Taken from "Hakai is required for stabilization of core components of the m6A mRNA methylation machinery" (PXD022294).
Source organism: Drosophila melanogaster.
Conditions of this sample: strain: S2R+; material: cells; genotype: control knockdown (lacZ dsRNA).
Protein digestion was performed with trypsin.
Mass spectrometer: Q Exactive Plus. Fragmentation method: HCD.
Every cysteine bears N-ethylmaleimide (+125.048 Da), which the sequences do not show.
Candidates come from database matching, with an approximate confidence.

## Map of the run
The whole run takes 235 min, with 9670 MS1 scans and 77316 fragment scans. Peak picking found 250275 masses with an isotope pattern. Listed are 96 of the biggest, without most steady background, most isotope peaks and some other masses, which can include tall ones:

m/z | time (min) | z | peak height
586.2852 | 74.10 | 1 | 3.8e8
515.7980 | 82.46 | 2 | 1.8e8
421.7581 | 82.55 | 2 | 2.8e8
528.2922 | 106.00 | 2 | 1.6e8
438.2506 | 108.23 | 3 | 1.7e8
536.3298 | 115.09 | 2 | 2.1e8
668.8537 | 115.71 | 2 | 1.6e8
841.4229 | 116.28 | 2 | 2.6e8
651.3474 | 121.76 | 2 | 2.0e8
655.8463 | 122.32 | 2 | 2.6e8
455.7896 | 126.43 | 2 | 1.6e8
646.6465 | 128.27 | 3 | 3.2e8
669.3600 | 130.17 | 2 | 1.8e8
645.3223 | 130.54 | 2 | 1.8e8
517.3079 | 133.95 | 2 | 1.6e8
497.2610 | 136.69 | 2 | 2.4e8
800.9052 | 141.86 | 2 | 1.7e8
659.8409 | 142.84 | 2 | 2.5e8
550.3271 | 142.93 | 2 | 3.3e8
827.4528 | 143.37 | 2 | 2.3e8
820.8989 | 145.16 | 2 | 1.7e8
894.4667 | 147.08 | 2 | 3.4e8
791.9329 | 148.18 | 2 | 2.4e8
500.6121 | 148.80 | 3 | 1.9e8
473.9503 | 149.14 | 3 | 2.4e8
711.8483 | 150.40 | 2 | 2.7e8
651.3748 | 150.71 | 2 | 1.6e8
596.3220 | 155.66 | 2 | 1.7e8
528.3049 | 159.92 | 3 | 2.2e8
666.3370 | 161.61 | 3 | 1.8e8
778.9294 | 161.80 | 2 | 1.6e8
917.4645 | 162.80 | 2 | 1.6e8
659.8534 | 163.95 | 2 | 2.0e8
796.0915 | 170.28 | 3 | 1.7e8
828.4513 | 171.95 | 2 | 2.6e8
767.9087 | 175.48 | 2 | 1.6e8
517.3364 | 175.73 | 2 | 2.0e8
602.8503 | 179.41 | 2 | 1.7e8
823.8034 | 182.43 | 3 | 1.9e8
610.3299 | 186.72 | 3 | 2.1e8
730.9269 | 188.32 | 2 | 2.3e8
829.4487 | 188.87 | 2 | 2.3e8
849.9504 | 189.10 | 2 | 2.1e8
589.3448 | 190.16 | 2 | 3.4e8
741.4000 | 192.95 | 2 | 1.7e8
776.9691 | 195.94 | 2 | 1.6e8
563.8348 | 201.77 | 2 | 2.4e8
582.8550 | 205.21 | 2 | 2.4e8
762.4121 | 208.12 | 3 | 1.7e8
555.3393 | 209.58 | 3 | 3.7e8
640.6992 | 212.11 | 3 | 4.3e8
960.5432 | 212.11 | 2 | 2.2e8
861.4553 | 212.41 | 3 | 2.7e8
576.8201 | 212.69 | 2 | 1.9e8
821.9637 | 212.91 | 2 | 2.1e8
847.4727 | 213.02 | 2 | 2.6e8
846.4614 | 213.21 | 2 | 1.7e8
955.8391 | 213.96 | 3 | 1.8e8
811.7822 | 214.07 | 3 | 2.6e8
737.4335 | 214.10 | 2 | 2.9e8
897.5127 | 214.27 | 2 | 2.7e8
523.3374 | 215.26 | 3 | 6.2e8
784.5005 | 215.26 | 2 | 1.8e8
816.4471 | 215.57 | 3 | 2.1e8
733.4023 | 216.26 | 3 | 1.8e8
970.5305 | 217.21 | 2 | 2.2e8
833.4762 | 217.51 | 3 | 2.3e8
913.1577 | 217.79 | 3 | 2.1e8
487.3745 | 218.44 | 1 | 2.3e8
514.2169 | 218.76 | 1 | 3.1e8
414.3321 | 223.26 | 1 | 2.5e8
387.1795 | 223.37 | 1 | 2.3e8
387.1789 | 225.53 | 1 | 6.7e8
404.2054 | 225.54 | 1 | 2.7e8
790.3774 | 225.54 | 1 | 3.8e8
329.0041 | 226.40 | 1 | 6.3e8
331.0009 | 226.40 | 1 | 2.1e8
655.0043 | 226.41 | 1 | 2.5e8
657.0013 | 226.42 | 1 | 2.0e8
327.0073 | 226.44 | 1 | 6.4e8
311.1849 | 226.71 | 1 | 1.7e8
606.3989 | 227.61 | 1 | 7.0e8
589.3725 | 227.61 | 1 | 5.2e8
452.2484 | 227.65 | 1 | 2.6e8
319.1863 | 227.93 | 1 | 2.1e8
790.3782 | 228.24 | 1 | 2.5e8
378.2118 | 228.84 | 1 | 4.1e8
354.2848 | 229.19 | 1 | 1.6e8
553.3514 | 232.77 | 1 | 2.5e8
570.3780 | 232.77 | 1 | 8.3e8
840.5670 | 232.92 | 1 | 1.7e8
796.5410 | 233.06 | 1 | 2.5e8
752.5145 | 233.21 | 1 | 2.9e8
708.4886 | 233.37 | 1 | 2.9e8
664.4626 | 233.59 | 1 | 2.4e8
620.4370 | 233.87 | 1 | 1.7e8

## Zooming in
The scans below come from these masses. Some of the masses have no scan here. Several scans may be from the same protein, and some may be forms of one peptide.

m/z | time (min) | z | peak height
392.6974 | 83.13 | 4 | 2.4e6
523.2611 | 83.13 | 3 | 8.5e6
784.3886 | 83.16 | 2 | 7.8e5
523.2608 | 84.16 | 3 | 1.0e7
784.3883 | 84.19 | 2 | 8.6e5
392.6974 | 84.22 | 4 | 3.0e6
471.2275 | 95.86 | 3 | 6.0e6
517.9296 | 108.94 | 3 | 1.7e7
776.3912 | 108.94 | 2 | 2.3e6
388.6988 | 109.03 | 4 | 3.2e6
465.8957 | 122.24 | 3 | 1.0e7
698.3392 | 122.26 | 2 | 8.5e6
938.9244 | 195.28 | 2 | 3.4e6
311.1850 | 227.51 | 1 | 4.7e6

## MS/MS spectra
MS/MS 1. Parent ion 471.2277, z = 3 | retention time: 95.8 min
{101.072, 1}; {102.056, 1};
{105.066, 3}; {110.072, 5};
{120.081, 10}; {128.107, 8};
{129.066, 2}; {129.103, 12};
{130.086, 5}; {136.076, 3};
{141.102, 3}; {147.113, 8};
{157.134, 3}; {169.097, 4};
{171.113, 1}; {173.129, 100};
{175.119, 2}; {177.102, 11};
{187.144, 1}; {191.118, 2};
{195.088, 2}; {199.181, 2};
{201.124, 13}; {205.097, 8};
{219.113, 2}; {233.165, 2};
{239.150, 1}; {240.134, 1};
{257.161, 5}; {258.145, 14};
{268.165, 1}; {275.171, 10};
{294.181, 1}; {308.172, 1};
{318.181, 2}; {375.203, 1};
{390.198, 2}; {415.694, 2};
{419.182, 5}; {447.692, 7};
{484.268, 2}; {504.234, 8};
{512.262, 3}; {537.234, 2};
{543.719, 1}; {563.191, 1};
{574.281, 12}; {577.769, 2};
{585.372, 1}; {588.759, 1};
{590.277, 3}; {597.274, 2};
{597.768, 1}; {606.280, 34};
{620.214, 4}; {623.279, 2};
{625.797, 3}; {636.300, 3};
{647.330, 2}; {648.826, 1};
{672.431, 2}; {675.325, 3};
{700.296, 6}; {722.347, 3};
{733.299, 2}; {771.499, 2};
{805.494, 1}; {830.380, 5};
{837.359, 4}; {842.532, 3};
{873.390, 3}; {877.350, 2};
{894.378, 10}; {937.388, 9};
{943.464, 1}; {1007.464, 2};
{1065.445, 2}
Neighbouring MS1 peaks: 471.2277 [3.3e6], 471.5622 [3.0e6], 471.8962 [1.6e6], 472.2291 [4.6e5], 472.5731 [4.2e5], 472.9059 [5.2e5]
Fragment annotation: y(1) +K 147.113 | y(2) +Q 275.171 | y(3) +D 390.198 | y(4) +M(ox) 537.234 | y(5) +Y 700.296 | y(6) +H 837.359 | y(6)(2+) 419.182 | y(7) +G 894.378 | y(7)(2+) 447.692 | y(8) +I 1007.464 | y(8)(2+) 504.234 | y(9)(2+) +F 577.769 | y(10)(2+) +G 606.280 | b(2) +SI 201.124 | b(3) +G 258.145 | y(1)-H2O 129.103 | y(1)-NH3 130.086 | y(2)-H2O 257.161 | y(5)-CH4SO 636.300 | y(7)-CH4SO 830.380 | y(7)-NH3 877.350 | y(7)-CH4SO(2+) 415.694 | y(8)-CH4SO 943.464 | y(10)-CH4SO(2+) 574.281 | y(10)-H2O(2+) 597.274 | y(10)-NH3(2+) 597.768 | b(3)-H2O 240.134 | a(2) 173.129 | int. IG 171.113 | int. GF-CO 177.102 | int. GH 195.088 | int. GF 205.097 | int. IGH 308.172 | int. IGF 318.181 | int. GFIG 375.203 | int. HYM(ox)D 563.191 | imm. Q 101.072 | imm. H 110.072 | imm. F 120.081 | imm. Y 136.076
Proposed peptide: SIGFIGHYM(ox)DQK, probability 0.99
Protein: ATP-citrate synthase (Acly, Q7KN85)

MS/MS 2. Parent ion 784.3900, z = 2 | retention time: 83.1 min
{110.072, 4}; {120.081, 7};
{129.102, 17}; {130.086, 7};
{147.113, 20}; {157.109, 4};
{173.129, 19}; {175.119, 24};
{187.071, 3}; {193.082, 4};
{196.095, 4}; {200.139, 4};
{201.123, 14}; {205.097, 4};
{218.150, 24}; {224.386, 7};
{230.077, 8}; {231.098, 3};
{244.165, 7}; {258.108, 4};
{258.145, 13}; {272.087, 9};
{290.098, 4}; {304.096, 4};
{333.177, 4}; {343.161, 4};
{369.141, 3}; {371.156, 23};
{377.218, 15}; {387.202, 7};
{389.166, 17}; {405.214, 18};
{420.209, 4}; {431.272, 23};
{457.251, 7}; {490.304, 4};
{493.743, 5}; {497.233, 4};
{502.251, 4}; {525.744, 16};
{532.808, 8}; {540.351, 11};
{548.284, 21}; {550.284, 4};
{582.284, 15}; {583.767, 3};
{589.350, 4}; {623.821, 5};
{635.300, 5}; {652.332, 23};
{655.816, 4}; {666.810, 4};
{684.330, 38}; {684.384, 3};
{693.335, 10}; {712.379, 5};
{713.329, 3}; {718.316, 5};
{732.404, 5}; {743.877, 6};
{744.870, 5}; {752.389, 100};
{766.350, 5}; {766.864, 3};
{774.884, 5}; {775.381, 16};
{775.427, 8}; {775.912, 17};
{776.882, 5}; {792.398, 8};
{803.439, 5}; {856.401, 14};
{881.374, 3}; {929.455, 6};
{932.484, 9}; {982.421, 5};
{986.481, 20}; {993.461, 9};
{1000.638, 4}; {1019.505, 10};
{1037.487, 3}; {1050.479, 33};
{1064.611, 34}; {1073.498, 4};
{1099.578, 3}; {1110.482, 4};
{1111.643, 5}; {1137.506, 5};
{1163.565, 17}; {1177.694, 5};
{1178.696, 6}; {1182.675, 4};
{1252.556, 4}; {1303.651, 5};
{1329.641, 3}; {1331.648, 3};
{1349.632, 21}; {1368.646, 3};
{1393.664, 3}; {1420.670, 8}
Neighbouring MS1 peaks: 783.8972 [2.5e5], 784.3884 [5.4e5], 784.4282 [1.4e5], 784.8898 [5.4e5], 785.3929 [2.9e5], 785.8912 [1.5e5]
Compared with scan 1, the neutral mass is about 156.10 Da heavier. The peaks in common include scan 1's b(2) and b(3). Moved by the same mass, divided by the ion's charge: that scan's y(2) to 431.272 (y(3) here), y(4) to 693.335 (y(5) here), y(5) to 856.401 (y(6) here), y(6) to 993.461 (y(7) here), y(6)(2+) to 497.233 (y(7)(2+) here).
Fragment annotation: y(1) +R 175.119 | y(3) +QK 431.272 | y(5) +M(ox)D 693.335 | y(6) +Y 856.401 | y(7) +H 993.461 | y(7)(2+) 497.233 | y(8) +G 1050.479 | y(8)(2+) 525.744 | y(9) +I 1163.565 | y(9)(2+) 582.284 | y(10)(2+) +F 655.816 | y(11)(2+) +G 684.330 | b(2) +SI 201.123 | b(3) +G 258.145 | b(4) +F 405.214 | b(7) +IGH 712.379 | b(10) +YM(ox)D 1137.506 | b(12) +QK 1393.664 | y(1)-H2O 157.109 | y(6)-CH4SO 792.398 | y(7)-CH4SO 929.455 | y(8)-CH4SO 986.481 | y(8)-CH4SO(2+) 493.743 | y(9)-CH4SO(2+) 550.284 | y(10)-CH4SO(2+) 623.821 | y(11)-CH4SO 1303.651 | y(11)-H2O 1349.632 | y(11)-CH4SO(2+) 652.332 | b(4)-H2O 387.202 | a(2) 173.129 | a(4) 377.218 | a(7) 684.384 | precursor-CH4SO(2+) 752.389 | precursor-H2O(2+) 775.381 | imm. H 110.072 | imm. F 120.081
Proposed peptide: SIGFIGHYM(ox)DQKR, probability 0.99
Protein: ATP-citrate synthase (Acly, Q7KN85)

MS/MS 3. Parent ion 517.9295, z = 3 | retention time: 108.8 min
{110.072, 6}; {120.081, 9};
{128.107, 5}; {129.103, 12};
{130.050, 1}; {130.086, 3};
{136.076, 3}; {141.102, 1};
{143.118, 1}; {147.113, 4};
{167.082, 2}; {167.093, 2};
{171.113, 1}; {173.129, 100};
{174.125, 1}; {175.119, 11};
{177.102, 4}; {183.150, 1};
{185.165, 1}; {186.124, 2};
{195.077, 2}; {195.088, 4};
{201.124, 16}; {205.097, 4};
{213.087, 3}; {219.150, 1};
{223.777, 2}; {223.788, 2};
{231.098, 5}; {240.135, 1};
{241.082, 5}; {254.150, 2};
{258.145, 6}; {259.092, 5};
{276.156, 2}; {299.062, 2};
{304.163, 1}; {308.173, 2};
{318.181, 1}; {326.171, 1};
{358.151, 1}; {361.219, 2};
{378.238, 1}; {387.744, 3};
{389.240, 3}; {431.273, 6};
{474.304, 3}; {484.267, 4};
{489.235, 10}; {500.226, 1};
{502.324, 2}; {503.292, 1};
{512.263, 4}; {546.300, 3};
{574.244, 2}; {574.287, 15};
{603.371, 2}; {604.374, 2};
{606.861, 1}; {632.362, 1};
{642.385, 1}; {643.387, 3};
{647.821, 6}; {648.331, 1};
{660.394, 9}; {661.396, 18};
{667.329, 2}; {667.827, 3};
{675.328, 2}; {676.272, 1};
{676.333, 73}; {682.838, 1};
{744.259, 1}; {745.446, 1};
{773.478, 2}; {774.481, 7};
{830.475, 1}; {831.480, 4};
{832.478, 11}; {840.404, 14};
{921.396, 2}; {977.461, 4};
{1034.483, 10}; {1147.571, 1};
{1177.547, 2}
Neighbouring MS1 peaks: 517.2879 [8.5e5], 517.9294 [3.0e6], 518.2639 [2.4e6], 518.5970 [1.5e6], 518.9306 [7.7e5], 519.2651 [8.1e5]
Against scan 2, this peptide measures about 16.00 Da lighter. Recurring here: scan 2's b(2), b(3), y(1) and y(3). Moved by the same mass, divided by the ion's charge: scan 2's y(6) to 840.404, y(7) to 977.461, y(7)(2+) to 489.235, y(8) to 1034.483, y(9) to 1147.571.
Fragment annotation: y(1) +R 175.119 | y(3) +QK 431.273 | y(4) +D 546.300 | y(6) +YM 840.404 | y(7) +H 977.461 | y(7)(2+) 489.235 | y(8) +G 1034.483 | y(9) +I 1147.571 | y(9)(2+) 574.287 | y(10)(2+) +F 647.821 | y(11)(2+) +G 676.333 | b(2) +SI 201.124 | b(3) +G 258.145 | y(11)-H2O(2+) 667.329 | b(3)-H2O 240.135 | a(2) 173.129 | int. IG-CO 143.118 | int. GH-CO 167.093 | int. IG 171.113 | int. GF-CO 177.102 | int. GH 195.088 | int. GF 205.097 | int. IGH 308.173 | int. IGF 318.181 | int. GHY 358.151 | imm. H 110.072 | imm. F 120.081 | imm. Y 136.076 | y(11)-H2O(2+)+i 667.827
Proposed peptide: SIGFIGHYMDQKR, probability 0.99
Protein: ATP-citrate synthase (Acly, Q7KN85)

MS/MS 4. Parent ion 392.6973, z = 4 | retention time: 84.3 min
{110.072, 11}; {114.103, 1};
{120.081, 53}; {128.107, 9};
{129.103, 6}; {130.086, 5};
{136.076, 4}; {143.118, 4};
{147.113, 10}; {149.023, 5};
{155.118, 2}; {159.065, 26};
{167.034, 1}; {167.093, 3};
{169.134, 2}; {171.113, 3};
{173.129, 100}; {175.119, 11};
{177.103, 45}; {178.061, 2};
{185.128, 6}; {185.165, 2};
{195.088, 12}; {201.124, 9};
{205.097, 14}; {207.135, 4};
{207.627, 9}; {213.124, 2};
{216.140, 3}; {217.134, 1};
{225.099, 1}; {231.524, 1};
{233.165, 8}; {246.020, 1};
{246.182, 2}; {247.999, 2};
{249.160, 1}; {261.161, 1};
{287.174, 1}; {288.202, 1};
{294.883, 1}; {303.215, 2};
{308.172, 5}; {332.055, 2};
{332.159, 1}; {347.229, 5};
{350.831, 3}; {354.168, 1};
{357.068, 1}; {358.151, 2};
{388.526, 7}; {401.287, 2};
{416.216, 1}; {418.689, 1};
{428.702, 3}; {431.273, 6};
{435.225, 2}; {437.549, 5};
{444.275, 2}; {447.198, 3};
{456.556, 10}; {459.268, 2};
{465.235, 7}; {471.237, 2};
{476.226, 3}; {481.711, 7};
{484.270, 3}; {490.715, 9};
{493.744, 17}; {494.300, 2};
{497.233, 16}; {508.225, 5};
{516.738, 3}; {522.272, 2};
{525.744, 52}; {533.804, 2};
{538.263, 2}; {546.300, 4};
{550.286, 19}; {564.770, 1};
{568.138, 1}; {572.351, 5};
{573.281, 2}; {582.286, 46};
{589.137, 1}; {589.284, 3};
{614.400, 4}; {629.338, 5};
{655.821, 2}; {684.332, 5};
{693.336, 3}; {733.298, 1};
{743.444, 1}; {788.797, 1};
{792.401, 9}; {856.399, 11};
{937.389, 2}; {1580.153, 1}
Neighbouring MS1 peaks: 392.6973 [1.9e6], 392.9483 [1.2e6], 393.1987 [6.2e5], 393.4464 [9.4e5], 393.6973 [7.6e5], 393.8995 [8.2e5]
Same neutral mass as scan 2, at another charge. Shared peaks include scan 2's y(3), y(5), y(6), y(7)(2+), y(8)(2+), y(9)(2+), y(10)(2+) and y(11)(2+).
Fragment annotation: y(1) +R 175.119 | y(2) +K 303.215 | y(3) +Q 431.273 | y(3)(2+) 216.140 | y(4) +D 546.300 | y(5) +M(ox) 693.336 | y(6) +Y 856.399 | y(6)(2+) 428.702 | y(7)(2+) +H 497.233 | y(8)(2+) +G 525.744 | y(8)(3+) 350.831 | y(9)(2+) +I 582.286 | y(9)(3+) 388.526 | y(10)(2+) +F 655.821 | y(10)(3+) 437.549 | y(11)(2+) +G 684.332 | y(11)(3+) 456.556 | b(2) +SI 201.124 | y(3)-NH3(2+) 207.627 | y(5)-CH4SO 629.338 | y(6)-CH4SO 792.401 | y(7)-CH4SO(2+) 465.235 | y(8)-CH4SO(2+) 493.744 | y(8)-H2O(2+) 516.738 | y(9)-CH4SO(2+) 550.286 | y(9)-H2O(2+) 573.281 | a(2) 173.129 | int. IG-CO 143.118 | int. GH-CO 167.093 | int. IG 171.113 | int. GF-CO 177.103 | int. GH 195.088 | int. GF 205.097 | int. FI-CO 233.165 | int. FI 261.161 | int. IGH 308.172 | int. GHY 358.151 | int. IGHY 471.237 | imm. H 110.072 | imm. F 120.081 | imm. Y 136.076
Proposed peptide: SIGFIGHYM(ox)DQKR, probability 0.99
Protein: ATP-citrate synthase (Acly, Q7KN85)

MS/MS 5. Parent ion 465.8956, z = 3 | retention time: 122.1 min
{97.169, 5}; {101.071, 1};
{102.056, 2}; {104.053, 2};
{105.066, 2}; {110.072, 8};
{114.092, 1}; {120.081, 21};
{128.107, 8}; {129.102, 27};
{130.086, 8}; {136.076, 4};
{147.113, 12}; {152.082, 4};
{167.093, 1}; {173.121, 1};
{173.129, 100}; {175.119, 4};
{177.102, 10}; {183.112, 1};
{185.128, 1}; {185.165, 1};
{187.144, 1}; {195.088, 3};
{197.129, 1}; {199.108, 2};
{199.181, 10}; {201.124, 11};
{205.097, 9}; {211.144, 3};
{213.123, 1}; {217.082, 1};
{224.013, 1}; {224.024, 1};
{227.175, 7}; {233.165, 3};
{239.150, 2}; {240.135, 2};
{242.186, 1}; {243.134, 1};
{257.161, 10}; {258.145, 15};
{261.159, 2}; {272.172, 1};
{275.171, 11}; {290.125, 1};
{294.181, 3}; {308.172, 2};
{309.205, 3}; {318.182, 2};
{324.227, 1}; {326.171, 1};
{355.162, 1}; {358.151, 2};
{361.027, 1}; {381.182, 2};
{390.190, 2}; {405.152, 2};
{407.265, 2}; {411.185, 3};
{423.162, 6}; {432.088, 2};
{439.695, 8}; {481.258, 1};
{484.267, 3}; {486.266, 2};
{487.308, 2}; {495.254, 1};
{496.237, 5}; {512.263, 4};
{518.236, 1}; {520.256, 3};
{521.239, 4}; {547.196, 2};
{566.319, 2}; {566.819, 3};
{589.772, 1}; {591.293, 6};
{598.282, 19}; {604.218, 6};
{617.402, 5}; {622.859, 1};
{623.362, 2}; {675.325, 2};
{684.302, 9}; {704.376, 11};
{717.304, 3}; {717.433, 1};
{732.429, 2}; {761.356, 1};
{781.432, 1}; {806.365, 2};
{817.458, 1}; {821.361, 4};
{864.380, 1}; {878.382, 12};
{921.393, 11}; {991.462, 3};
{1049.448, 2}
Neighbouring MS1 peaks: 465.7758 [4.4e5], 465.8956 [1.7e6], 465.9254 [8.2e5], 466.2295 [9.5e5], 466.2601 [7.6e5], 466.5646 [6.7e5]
Against scan 1, this peptide measures about 16.00 Da lighter. The peaks in common include that scan's b(2), b(3), y(1) and y(2). Moved by the same mass, divided by the ion's charge: scan 1's y(4) to 521.239, y(5) to 684.302, y(6) to 821.361, y(6)(2+) to 411.185, y(7) to 878.382.
Fragment annotation: y(1) +K 147.113 | y(2) +Q 275.171 | y(4) +MD 521.239 | y(5) +Y 684.302 | y(6) +H 821.361 | y(6)(2+) 411.185 | y(7) +G 878.382 | y(7)(2+) 439.695 | y(8) +I 991.462 | y(8)(2+) 496.237 | y(10)(2+) +GF 598.282 | b(2) +SI 201.124 | b(3) +G 258.145 | y(1)-H2O 129.102 | y(1)-NH3 130.086 | y(2)-H2O 257.161 | y(10)-NH3(2+) 589.772 | b(2)-H2O 183.112 | b(3)-H2O 240.135 | a(2) 173.129 | int. GH-CO 167.093 | int. GF-CO 177.102 | int. GH 195.088 | int. GF 205.097 | int. FI-CO 233.165 | int. FI 261.159 | int. IGH 308.172 | int. IGF 318.182 | int. GHY 358.151 | int. HYMD 547.196 | imm. Q 101.071 | imm. M 104.053 | imm. H 110.072 | imm. F 120.081 | imm. Y 136.076
Proposed peptide: SIGFIGHYMDQK, probability 0.99
Protein: ATP-citrate synthase (Acly, Q7KN85)

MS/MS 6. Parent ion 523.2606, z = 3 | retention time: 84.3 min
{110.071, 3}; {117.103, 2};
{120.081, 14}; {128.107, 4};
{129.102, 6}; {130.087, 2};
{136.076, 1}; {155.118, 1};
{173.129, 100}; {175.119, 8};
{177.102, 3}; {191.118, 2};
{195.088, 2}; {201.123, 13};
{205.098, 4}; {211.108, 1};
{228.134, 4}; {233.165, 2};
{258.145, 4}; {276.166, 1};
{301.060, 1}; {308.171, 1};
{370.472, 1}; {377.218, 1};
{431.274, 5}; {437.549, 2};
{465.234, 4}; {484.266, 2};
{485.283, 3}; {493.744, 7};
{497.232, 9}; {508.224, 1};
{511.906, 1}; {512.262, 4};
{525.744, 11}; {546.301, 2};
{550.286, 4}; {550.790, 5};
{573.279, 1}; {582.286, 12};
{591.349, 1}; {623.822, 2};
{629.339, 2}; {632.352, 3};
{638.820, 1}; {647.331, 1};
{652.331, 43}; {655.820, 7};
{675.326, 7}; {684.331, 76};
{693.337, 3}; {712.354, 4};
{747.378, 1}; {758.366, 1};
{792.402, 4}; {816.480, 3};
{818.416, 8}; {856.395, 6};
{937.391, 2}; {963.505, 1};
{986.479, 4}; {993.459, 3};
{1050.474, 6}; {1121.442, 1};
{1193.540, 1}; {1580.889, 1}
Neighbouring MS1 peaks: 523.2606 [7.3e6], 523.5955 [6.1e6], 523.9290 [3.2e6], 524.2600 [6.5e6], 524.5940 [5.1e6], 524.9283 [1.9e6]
The same neutral mass as scan 4, at another charge and at about the same time. The peaks in common include scan 4's y(5), y(6), y(7)(2+), y(8)(2+), y(9)(2+), y(10)(2+), y(10)(3+) and y(11)(2+).
Fragment annotation: y(1) +R 175.119 | y(3) +QK 431.274 | y(4) +D 546.301 | y(5) +M(ox) 693.337 | y(6) +Y 856.395 | y(7) +H 993.459 | y(7)(2+) 497.232 | y(8) +G 1050.474 | y(8)(2+) 525.744 | y(9)(2+) +I 582.286 | y(10)(2+) +F 655.820 | y(10)(3+) 437.549 | y(11)(2+) +G 684.331 | b(2) +SI 201.123 | b(3) +G 258.145 | y(5)-CH4SO 629.339 | y(5)-H2O 675.326 | y(6)-CH4SO 792.402 | y(7)-CH4SO(2+) 465.234 | y(8)-CH4SO 986.479 | y(8)-CH4SO(2+) 493.744 | y(9)-CH4SO(2+) 550.286 | y(9)-H2O(2+) 573.279 | y(10)-CH4SO(2+) 623.822 | y(11)-CH4SO(2+) 652.331 | a(2) 173.129 | int. GF-CO 177.102 | int. GH 195.088 | int. GF 205.098 | int. IGH 308.171 | imm. H 110.071 | imm. F 120.081 | imm. Y 136.076 | y(9)-CH4SO(2+)+i 550.790
Proposed peptide: SIGFIGHYM(ox)DQKR, probability 0.99
Protein: ATP-citrate synthase (Acly, Q7KN85)
Further peaks fit a co-eluting peptide: VQADFPGGVR/2 at m/z 523.28, with b(2) 228.134 | y(5) 485.283 | y(6) 632.352 | y(7) 747.378 | y(8) 818.416

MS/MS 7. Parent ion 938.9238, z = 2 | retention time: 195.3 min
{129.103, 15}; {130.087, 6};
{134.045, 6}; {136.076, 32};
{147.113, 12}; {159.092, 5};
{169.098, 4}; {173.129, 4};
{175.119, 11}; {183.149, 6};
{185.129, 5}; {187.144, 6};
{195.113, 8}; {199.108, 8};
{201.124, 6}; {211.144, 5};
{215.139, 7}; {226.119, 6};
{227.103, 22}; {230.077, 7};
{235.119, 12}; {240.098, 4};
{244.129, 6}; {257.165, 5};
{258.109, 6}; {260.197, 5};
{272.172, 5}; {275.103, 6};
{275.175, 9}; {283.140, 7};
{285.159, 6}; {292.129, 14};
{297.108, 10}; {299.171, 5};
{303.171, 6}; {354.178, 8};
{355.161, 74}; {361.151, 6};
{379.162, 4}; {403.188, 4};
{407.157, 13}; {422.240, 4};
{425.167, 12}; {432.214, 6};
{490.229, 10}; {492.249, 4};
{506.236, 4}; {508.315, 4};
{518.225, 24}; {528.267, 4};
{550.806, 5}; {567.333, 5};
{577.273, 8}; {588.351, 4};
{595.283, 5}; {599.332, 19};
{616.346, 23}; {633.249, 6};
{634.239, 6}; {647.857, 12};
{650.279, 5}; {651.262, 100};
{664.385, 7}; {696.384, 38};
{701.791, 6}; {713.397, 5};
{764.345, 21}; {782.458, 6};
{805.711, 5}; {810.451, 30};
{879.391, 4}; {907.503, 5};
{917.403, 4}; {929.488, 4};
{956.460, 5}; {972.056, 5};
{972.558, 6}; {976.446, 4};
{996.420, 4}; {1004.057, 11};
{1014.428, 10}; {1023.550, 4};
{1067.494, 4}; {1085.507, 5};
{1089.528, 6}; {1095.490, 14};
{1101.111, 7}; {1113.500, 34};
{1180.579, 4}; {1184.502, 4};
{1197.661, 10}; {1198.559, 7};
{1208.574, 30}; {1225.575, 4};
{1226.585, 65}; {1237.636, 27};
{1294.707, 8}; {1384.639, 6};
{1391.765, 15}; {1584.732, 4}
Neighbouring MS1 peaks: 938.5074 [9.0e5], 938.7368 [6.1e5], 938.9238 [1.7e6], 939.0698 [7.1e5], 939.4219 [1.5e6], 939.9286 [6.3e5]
Fragment annotation: y(1) +N(deam) 134.045 | y(2) +Y 297.108 | y(3) +Q 425.167 | y(5) +PE 651.262 | b(2) +HP 235.119 | b(8) 1014.428 | b(9) +V 1113.500 | b(10) +I 1226.585 | y(3)-H2O 407.157 | y(5)-H2O 633.249 | y(5)-NH3 634.239 | b(3)-H2O 403.188 | b(8)-H2O 996.420 | b(9)-H2O 1095.490 | b(10)-H2O 1208.574 | a(9) 1085.507 | int. PEQ 355.161 | int. PEQY 518.225 | imm. Y 136.076 | imm. W 159.092
Proposed peptide: HPWDIDSYVIPEQYN(deam), probability 0.30 or HPWDDISYVIPEQYN picked at isotope +1, probability 0.25 or HPWDDISYVIPEQYN(deam), probability 0.15 or something else, probability 0.30

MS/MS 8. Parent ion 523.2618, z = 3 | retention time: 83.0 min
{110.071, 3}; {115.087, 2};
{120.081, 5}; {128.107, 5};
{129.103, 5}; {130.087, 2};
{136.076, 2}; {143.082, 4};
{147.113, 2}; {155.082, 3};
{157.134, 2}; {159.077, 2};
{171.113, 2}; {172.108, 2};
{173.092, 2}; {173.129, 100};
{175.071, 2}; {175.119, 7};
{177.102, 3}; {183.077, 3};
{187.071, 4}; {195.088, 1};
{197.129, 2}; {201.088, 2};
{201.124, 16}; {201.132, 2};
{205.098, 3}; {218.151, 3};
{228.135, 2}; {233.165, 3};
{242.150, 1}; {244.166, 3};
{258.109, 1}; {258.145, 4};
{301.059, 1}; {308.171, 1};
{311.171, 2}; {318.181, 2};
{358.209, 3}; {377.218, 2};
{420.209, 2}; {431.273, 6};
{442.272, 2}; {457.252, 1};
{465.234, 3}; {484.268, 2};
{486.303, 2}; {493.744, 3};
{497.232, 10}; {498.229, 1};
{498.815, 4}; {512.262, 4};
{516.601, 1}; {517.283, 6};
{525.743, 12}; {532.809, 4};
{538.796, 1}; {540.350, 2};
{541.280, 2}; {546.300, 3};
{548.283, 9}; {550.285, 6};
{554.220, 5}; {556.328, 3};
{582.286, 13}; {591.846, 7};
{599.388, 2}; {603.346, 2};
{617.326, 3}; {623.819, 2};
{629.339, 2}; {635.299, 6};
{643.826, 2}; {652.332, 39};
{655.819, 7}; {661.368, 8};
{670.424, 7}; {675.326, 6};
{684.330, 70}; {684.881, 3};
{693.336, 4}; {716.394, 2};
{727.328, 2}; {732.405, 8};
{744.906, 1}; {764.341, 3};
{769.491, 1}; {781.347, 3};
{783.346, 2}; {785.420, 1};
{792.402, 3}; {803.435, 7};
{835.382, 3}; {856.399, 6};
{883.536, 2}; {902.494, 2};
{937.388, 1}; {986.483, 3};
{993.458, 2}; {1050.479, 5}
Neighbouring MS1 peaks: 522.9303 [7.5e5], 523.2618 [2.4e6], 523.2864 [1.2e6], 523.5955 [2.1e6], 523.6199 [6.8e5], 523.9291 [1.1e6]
Same neutral mass as scan 2, in a different charge state and at about the same time. Shared peaks include scan 2's y(6), y(7), y(7)(2+), y(8), y(8)(2+), y(9)(2+), y(10)(2+) and y(11)(2+).
Fragment annotation: y(1) +R 175.119 | y(3) +QK 431.273 | y(4) +D 546.300 | y(5) +M(ox) 693.336 | y(6) +Y 856.399 | y(7) +H 993.458 | y(7)(2+) 497.232 | y(8) +G 1050.479 | y(8)(2+) 525.743 | y(9)(2+) +I 582.286 | y(10)(2+) +F 655.819 | y(11)(2+) +G 684.330 | b(2) +SI 201.124 | b(3) +G 258.145 | y(5)-CH4SO 629.339 | y(5)-H2O 675.326 | y(6)-CH4SO 792.402 | y(7)-CH4SO(2+) 465.234 | y(8)-CH4SO 986.483 | y(8)-CH4SO(2+) 493.744 | y(9)-CH4SO(2+) 550.285 | y(10)-CH4SO(2+) 623.819 | y(11)-CH4SO(2+) 652.332 | a(2) 173.129 | int. IG 171.113 | int. GF-CO 177.102 | int. GH 195.088 | int. GF 205.098 | int. IGH 308.171 | int. IGF 318.181 | imm. H 110.071 | imm. F 120.081 | imm. Y 136.076
Proposed peptide: SIGFIGHYM(ox)DQKR, probability 0.99
Protein: ATP-citrate synthase (Acly, Q7KN85)

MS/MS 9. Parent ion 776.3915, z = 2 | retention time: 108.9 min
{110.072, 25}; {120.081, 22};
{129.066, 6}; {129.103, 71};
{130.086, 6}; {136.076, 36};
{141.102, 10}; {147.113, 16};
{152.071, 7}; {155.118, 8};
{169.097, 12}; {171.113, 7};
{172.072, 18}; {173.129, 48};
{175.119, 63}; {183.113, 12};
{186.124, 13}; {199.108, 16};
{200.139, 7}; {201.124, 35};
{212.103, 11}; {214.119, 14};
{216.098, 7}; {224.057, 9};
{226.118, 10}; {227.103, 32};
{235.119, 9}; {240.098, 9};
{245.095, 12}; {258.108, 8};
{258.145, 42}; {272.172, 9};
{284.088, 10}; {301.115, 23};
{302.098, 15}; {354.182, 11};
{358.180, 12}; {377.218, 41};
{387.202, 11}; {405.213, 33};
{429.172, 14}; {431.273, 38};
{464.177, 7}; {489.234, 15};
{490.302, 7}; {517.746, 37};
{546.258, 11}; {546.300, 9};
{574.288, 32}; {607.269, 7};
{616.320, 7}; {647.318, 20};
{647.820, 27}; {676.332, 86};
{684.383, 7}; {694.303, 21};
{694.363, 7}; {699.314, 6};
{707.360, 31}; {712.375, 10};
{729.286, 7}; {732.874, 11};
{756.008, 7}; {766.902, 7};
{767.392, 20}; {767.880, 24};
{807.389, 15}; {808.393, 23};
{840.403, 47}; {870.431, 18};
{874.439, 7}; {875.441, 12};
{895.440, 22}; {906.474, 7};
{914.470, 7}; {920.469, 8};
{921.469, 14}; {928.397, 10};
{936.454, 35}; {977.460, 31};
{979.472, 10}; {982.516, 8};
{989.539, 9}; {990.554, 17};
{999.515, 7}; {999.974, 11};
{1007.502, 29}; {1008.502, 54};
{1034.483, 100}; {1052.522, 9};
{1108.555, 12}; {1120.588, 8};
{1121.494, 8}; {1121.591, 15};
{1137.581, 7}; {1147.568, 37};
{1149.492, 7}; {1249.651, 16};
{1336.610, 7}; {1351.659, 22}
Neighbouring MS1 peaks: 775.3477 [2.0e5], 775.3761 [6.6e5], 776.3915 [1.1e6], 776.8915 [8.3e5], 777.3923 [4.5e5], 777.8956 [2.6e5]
The same neutral mass as scan 3, at another charge and at about the same time. Shared peaks include scan 3's y(6), y(7), y(7)(2+), y(8), y(9), y(9)(2+), y(10)(2+) and y(11)(2+).
Fragment annotation: y(1) +R 175.119 | y(3) +QK 431.273 | y(4) +D 546.300 | y(6) +YM 840.403 | y(7) +H 977.460 | y(7)(2+) 489.234 | y(8) +G 1034.483 | y(8)(2+) 517.746 | y(9) +I 1147.568 | y(9)(2+) 574.288 | y(10)(2+) +F 647.820 | y(11) +G 1351.659 | y(11)(2+) 676.332 | y(12)(2+) +I 732.874 | b(2) +SI 201.124 | b(3) +G 258.145 | b(4) +F 405.213 | b(7) +IGH 712.375 | b(8) +Y 875.441 | b(2)-H2O 183.113 | b(4)-H2O 387.202 | b(7)-H2O 694.363 | a(2) 173.129 | a(4) 377.218 | a(7) 684.383 | precursor-H2O(2+) 767.392 | precursor-NH3(2+) 767.880 | int. IG 171.113 | imm. H 110.072 | imm. F 120.081 | imm. Y 136.076
Proposed peptide: SIGFIGHYMDQKR, probability 0.99
Protein: ATP-citrate synthase (Acly, Q7KN85)

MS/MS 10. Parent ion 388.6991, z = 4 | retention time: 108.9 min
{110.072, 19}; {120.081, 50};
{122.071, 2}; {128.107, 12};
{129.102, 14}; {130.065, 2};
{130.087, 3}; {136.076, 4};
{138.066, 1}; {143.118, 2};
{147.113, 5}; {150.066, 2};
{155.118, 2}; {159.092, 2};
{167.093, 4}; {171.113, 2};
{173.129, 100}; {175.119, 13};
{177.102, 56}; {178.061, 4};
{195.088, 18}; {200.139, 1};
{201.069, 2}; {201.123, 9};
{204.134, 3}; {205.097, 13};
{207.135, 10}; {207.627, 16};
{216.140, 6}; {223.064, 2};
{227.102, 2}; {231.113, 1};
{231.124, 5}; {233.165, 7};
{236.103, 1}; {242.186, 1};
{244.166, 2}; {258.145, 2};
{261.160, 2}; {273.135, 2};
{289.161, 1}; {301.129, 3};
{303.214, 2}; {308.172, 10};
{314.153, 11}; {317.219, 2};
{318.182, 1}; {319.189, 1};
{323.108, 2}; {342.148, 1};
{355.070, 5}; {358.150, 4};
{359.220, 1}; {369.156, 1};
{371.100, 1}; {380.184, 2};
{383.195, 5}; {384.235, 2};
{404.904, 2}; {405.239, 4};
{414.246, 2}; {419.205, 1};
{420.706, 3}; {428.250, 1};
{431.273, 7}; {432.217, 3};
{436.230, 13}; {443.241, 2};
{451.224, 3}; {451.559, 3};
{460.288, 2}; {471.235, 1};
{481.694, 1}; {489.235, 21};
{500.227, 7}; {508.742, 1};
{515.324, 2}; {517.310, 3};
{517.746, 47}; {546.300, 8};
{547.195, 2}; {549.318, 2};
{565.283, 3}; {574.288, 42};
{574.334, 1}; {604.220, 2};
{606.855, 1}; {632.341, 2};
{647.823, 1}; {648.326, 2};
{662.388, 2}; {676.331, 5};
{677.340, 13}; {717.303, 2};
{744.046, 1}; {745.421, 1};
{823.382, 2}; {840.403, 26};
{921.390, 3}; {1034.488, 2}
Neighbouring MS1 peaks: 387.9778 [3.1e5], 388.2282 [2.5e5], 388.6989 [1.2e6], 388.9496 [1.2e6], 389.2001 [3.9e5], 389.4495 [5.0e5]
Same neutral mass as scan 3, in a different charge state and at about the same time. Shared peaks include that scan's y(3), y(4), y(6), y(7)(2+), y(8), y(9)(2+), y(10)(2+) and y(11)(2+).
Fragment annotation: y(1) +R 175.119 | y(2) +K 303.214 | y(3) +Q 431.273 | y(3)(2+) 216.140 | y(4) +D 546.300 | y(5) +M 677.340 | y(6) +Y 840.403 | y(6)(2+) 420.706 | y(7)(2+) +H 489.235 | y(8) +G 1034.488 | y(8)(2+) 517.746 | y(9)(2+) +I 574.288 | y(9)(3+) 383.195 | y(10)(2+) +F 647.823 | y(10)(3+) 432.217 | y(11)(2+) +G 676.331 | y(11)(3+) 451.224 | b(2) +SI 201.123 | b(3) +G 258.145 | y(3)-NH3 414.246 | y(3)-NH3(2+) 207.627 | y(6)-NH3 823.382 | y(8)-H2O(2+) 508.742 | y(9)-H2O(2+) 565.283 | a(2) 173.129 | int. IG-CO 143.118 | int. GH-CO 167.093 | int. IG 171.113 | int. GF-CO 177.102 | int. GH 195.088 | int. GF 205.097 | int. FI-CO 233.165 | int. FI 261.160 | int. HY-CO 273.135 | int. HY 301.129 | int. IGH 308.172 | int. IGF 318.182 | int. GHY 358.150 | int. IGHY 471.235 | int. HYMD 547.195 | imm. H 110.072 | imm. F 120.081 | imm. Y 136.076 | y(11)(3+)+i 451.559 | y(10)(2+)+i 648.326
Proposed peptide: SIGFIGHYMDQKR, probability 0.99
Protein: ATP-citrate synthase (Acly, Q7KN85)

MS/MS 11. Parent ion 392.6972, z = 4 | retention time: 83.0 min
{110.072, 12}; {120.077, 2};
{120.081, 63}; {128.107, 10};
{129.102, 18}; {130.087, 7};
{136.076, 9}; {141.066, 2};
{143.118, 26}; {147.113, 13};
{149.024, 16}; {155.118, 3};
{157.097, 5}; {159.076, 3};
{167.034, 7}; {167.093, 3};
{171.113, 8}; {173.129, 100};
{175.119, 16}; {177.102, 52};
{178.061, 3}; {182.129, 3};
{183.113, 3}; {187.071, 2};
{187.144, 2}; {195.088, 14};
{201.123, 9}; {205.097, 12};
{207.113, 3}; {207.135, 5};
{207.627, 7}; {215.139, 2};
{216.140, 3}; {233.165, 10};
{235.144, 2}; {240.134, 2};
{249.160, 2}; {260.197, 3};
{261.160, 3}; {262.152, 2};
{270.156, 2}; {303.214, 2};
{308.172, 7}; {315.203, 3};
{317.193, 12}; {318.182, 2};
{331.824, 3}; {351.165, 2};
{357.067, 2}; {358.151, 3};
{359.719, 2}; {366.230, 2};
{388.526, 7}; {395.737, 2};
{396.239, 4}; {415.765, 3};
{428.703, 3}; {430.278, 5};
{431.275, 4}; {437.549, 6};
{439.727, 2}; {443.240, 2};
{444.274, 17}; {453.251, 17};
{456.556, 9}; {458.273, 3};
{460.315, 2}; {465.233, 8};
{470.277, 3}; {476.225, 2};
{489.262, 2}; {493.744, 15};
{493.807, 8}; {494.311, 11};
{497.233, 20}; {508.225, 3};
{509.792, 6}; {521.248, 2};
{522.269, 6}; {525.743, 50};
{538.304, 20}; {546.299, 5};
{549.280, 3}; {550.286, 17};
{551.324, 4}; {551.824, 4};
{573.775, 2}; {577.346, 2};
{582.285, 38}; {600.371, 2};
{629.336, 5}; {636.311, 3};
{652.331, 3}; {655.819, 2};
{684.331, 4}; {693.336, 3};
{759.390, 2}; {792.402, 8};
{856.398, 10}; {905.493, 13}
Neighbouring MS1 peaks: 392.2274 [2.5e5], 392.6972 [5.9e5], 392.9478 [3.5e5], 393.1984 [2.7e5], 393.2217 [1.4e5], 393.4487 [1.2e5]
Same neutral mass as scan 6, at another charge. Recurring here: that scan's y(5), y(6), y(7)(2+), y(8)(2+), y(9)(2+), y(10)(2+), y(10)(3+) and y(11)(2+).
Fragment annotation: y(1) +R 175.119 | y(2) +K 303.214 | y(3) +Q 431.275 | y(3)(2+) 216.140 | y(4) +D 546.299 | y(5) +M(ox) 693.336 | y(6) +Y 856.398 | y(6)(2+) 428.703 | y(7)(2+) +H 497.233 | y(7)(3+) 331.824 | y(8)(2+) +G 525.743 | y(9)(2+) +I 582.285 | y(9)(3+) 388.526 | y(10)(2+) +F 655.819 | y(10)(3+) 437.549 | y(11)(2+) +G 684.331 | y(11)(3+) 456.556 | b(2) +SI 201.123 | y(3)-NH3(2+) 207.627 | y(5)-CH4SO 629.336 | y(6)-CH4SO 792.402 | y(7)-CH4SO(2+) 465.233 | y(8)-CH4SO(2+) 493.744 | y(9)-CH4SO(2+) 550.286 | y(9)-NH3(2+) 573.775 | y(11)-CH4SO(2+) 652.331 | b(2)-H2O 183.113 | b(3)-H2O 240.134 | a(2) 173.129 | int. IG-CO 143.118 | int. GH-CO 167.093 | int. IG 171.113 | int. GF-CO 177.102 | int. GH 195.088 | int. GF 205.097 | int. FI-CO 233.165 | int. FI 261.160 | int. IGH 308.172 | int. IGF 318.182 | int. GHY 358.151 | imm. H 110.072 | imm. F 120.081 | imm. Y 136.076
Proposed peptide: SIGFIGHYM(ox)DQKR, probability 0.99
Protein: ATP-citrate synthase (Acly, Q7KN85)

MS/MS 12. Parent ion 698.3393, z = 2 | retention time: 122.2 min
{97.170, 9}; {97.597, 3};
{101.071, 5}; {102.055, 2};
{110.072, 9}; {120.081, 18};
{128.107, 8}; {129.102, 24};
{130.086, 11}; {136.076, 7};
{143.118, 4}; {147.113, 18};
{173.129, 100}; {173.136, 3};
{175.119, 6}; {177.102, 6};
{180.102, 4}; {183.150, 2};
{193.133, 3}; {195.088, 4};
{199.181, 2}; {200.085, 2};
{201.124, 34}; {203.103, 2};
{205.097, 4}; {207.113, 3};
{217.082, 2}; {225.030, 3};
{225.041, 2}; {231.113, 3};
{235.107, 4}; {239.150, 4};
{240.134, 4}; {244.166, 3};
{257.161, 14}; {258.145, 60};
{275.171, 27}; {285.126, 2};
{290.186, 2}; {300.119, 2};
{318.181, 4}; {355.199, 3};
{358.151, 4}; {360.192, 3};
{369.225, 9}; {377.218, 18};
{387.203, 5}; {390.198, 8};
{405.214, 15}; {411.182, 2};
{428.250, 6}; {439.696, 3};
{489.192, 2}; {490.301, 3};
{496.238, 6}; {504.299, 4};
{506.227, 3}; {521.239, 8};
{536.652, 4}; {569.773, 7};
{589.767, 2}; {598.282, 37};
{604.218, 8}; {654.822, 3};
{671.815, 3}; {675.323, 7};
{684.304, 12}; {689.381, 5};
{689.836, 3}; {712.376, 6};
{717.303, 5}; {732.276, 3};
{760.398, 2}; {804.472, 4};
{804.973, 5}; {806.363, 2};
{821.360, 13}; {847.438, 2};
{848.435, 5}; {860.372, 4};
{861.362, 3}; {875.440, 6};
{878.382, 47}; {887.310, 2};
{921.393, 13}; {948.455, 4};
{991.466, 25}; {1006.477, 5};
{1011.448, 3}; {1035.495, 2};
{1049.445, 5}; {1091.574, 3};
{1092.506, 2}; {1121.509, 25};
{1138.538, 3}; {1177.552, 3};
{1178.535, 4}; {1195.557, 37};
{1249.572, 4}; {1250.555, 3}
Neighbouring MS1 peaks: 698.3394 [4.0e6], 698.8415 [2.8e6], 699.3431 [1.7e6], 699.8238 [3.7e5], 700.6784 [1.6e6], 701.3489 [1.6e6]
Same neutral mass as scan 5, in a different charge state and at about the same time. Recurring here: that scan's y(5), y(6), y(6)(2+), y(7), y(7)(2+), y(8), y(8)(2+) and y(10)(2+).
Fragment annotation: y(1) +K 147.113 | y(2) +Q 275.171 | y(3) +D 390.198 | y(4) +M 521.239 | y(5) +Y 684.304 | y(6) +H 821.360 | y(6)(2+) 411.182 | y(7) +G 878.382 | y(7)(2+) 439.696 | y(8) +I 991.466 | y(8)(2+) 496.238 | y(9) +F 1138.538 | y(9)(2+) 569.773 | y(10) +G 1195.557 | y(10)(2+) 598.282 | y(11)(2+) +I 654.822 | b(2) +SI 201.124 | b(3) +G 258.145 | b(4) +F 405.214 | b(7) +IGH 712.376 | b(8) +Y 875.440 | b(9) +M 1006.477 | b(10) +D 1121.509 | b(11) +Q 1249.572 | y(1)-H2O 129.102 | y(1)-NH3 130.086 | y(2)-H2O 257.161 | y(7)-H2O 860.372 | y(7)-NH3 861.362 | y(10)-H2O 1177.552 | y(10)-NH3 1178.535 | y(10)-NH3(2+) 589.767 | b(3)-H2O 240.134 | b(4)-H2O 387.203 | a(2) 173.129 | a(4) 377.218 | int. GF-CO 177.102 | int. GH 195.088 | int. GF 205.097 | int. IGF 318.181 | int. GHY 358.151 | int. GHYM 489.192 | imm. Q 101.071 | imm. H 110.072 | imm. F 120.081 | imm. Y 136.076
Proposed peptide: SIGFIGHYMDQK, probability 0.99
Protein: ATP-citrate synthase (Acly, Q7KN85)

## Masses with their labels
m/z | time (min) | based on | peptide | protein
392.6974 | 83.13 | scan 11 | SIGFIGHYM(ox)DQKR | Acly
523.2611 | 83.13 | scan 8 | SIGFIGHYM(ox)DQKR | Acly
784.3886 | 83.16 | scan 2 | SIGFIGHYM(ox)DQKR | Acly
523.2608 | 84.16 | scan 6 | SIGFIGHYM(ox)DQKR | Acly
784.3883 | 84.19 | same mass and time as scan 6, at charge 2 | SIGFIGHYM(ox)DQKR | Acly
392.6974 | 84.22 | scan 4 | SIGFIGHYM(ox)DQKR | Acly
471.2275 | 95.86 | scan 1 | SIGFIGHYM(ox)DQK | Acly
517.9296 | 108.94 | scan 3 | SIGFIGHYMDQKR | Acly
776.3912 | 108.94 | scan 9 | SIGFIGHYMDQKR | Acly
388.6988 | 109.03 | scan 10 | SIGFIGHYMDQKR | Acly
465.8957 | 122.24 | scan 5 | SIGFIGHYMDQK | Acly
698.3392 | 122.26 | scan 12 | SIGFIGHYMDQK | Acly
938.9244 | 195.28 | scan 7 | HPWDIDSYVIPEQYN(deam) (only a guess) | -
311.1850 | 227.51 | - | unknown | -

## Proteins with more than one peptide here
- Scans 1, 2, 3, 4, 5, 6, 8, 9, 10, 11 and 12: 2 peptides of ATP-citrate synthase (Acly, Q7KN85). These scans cover residues 1078-1090 of its 1112 residues.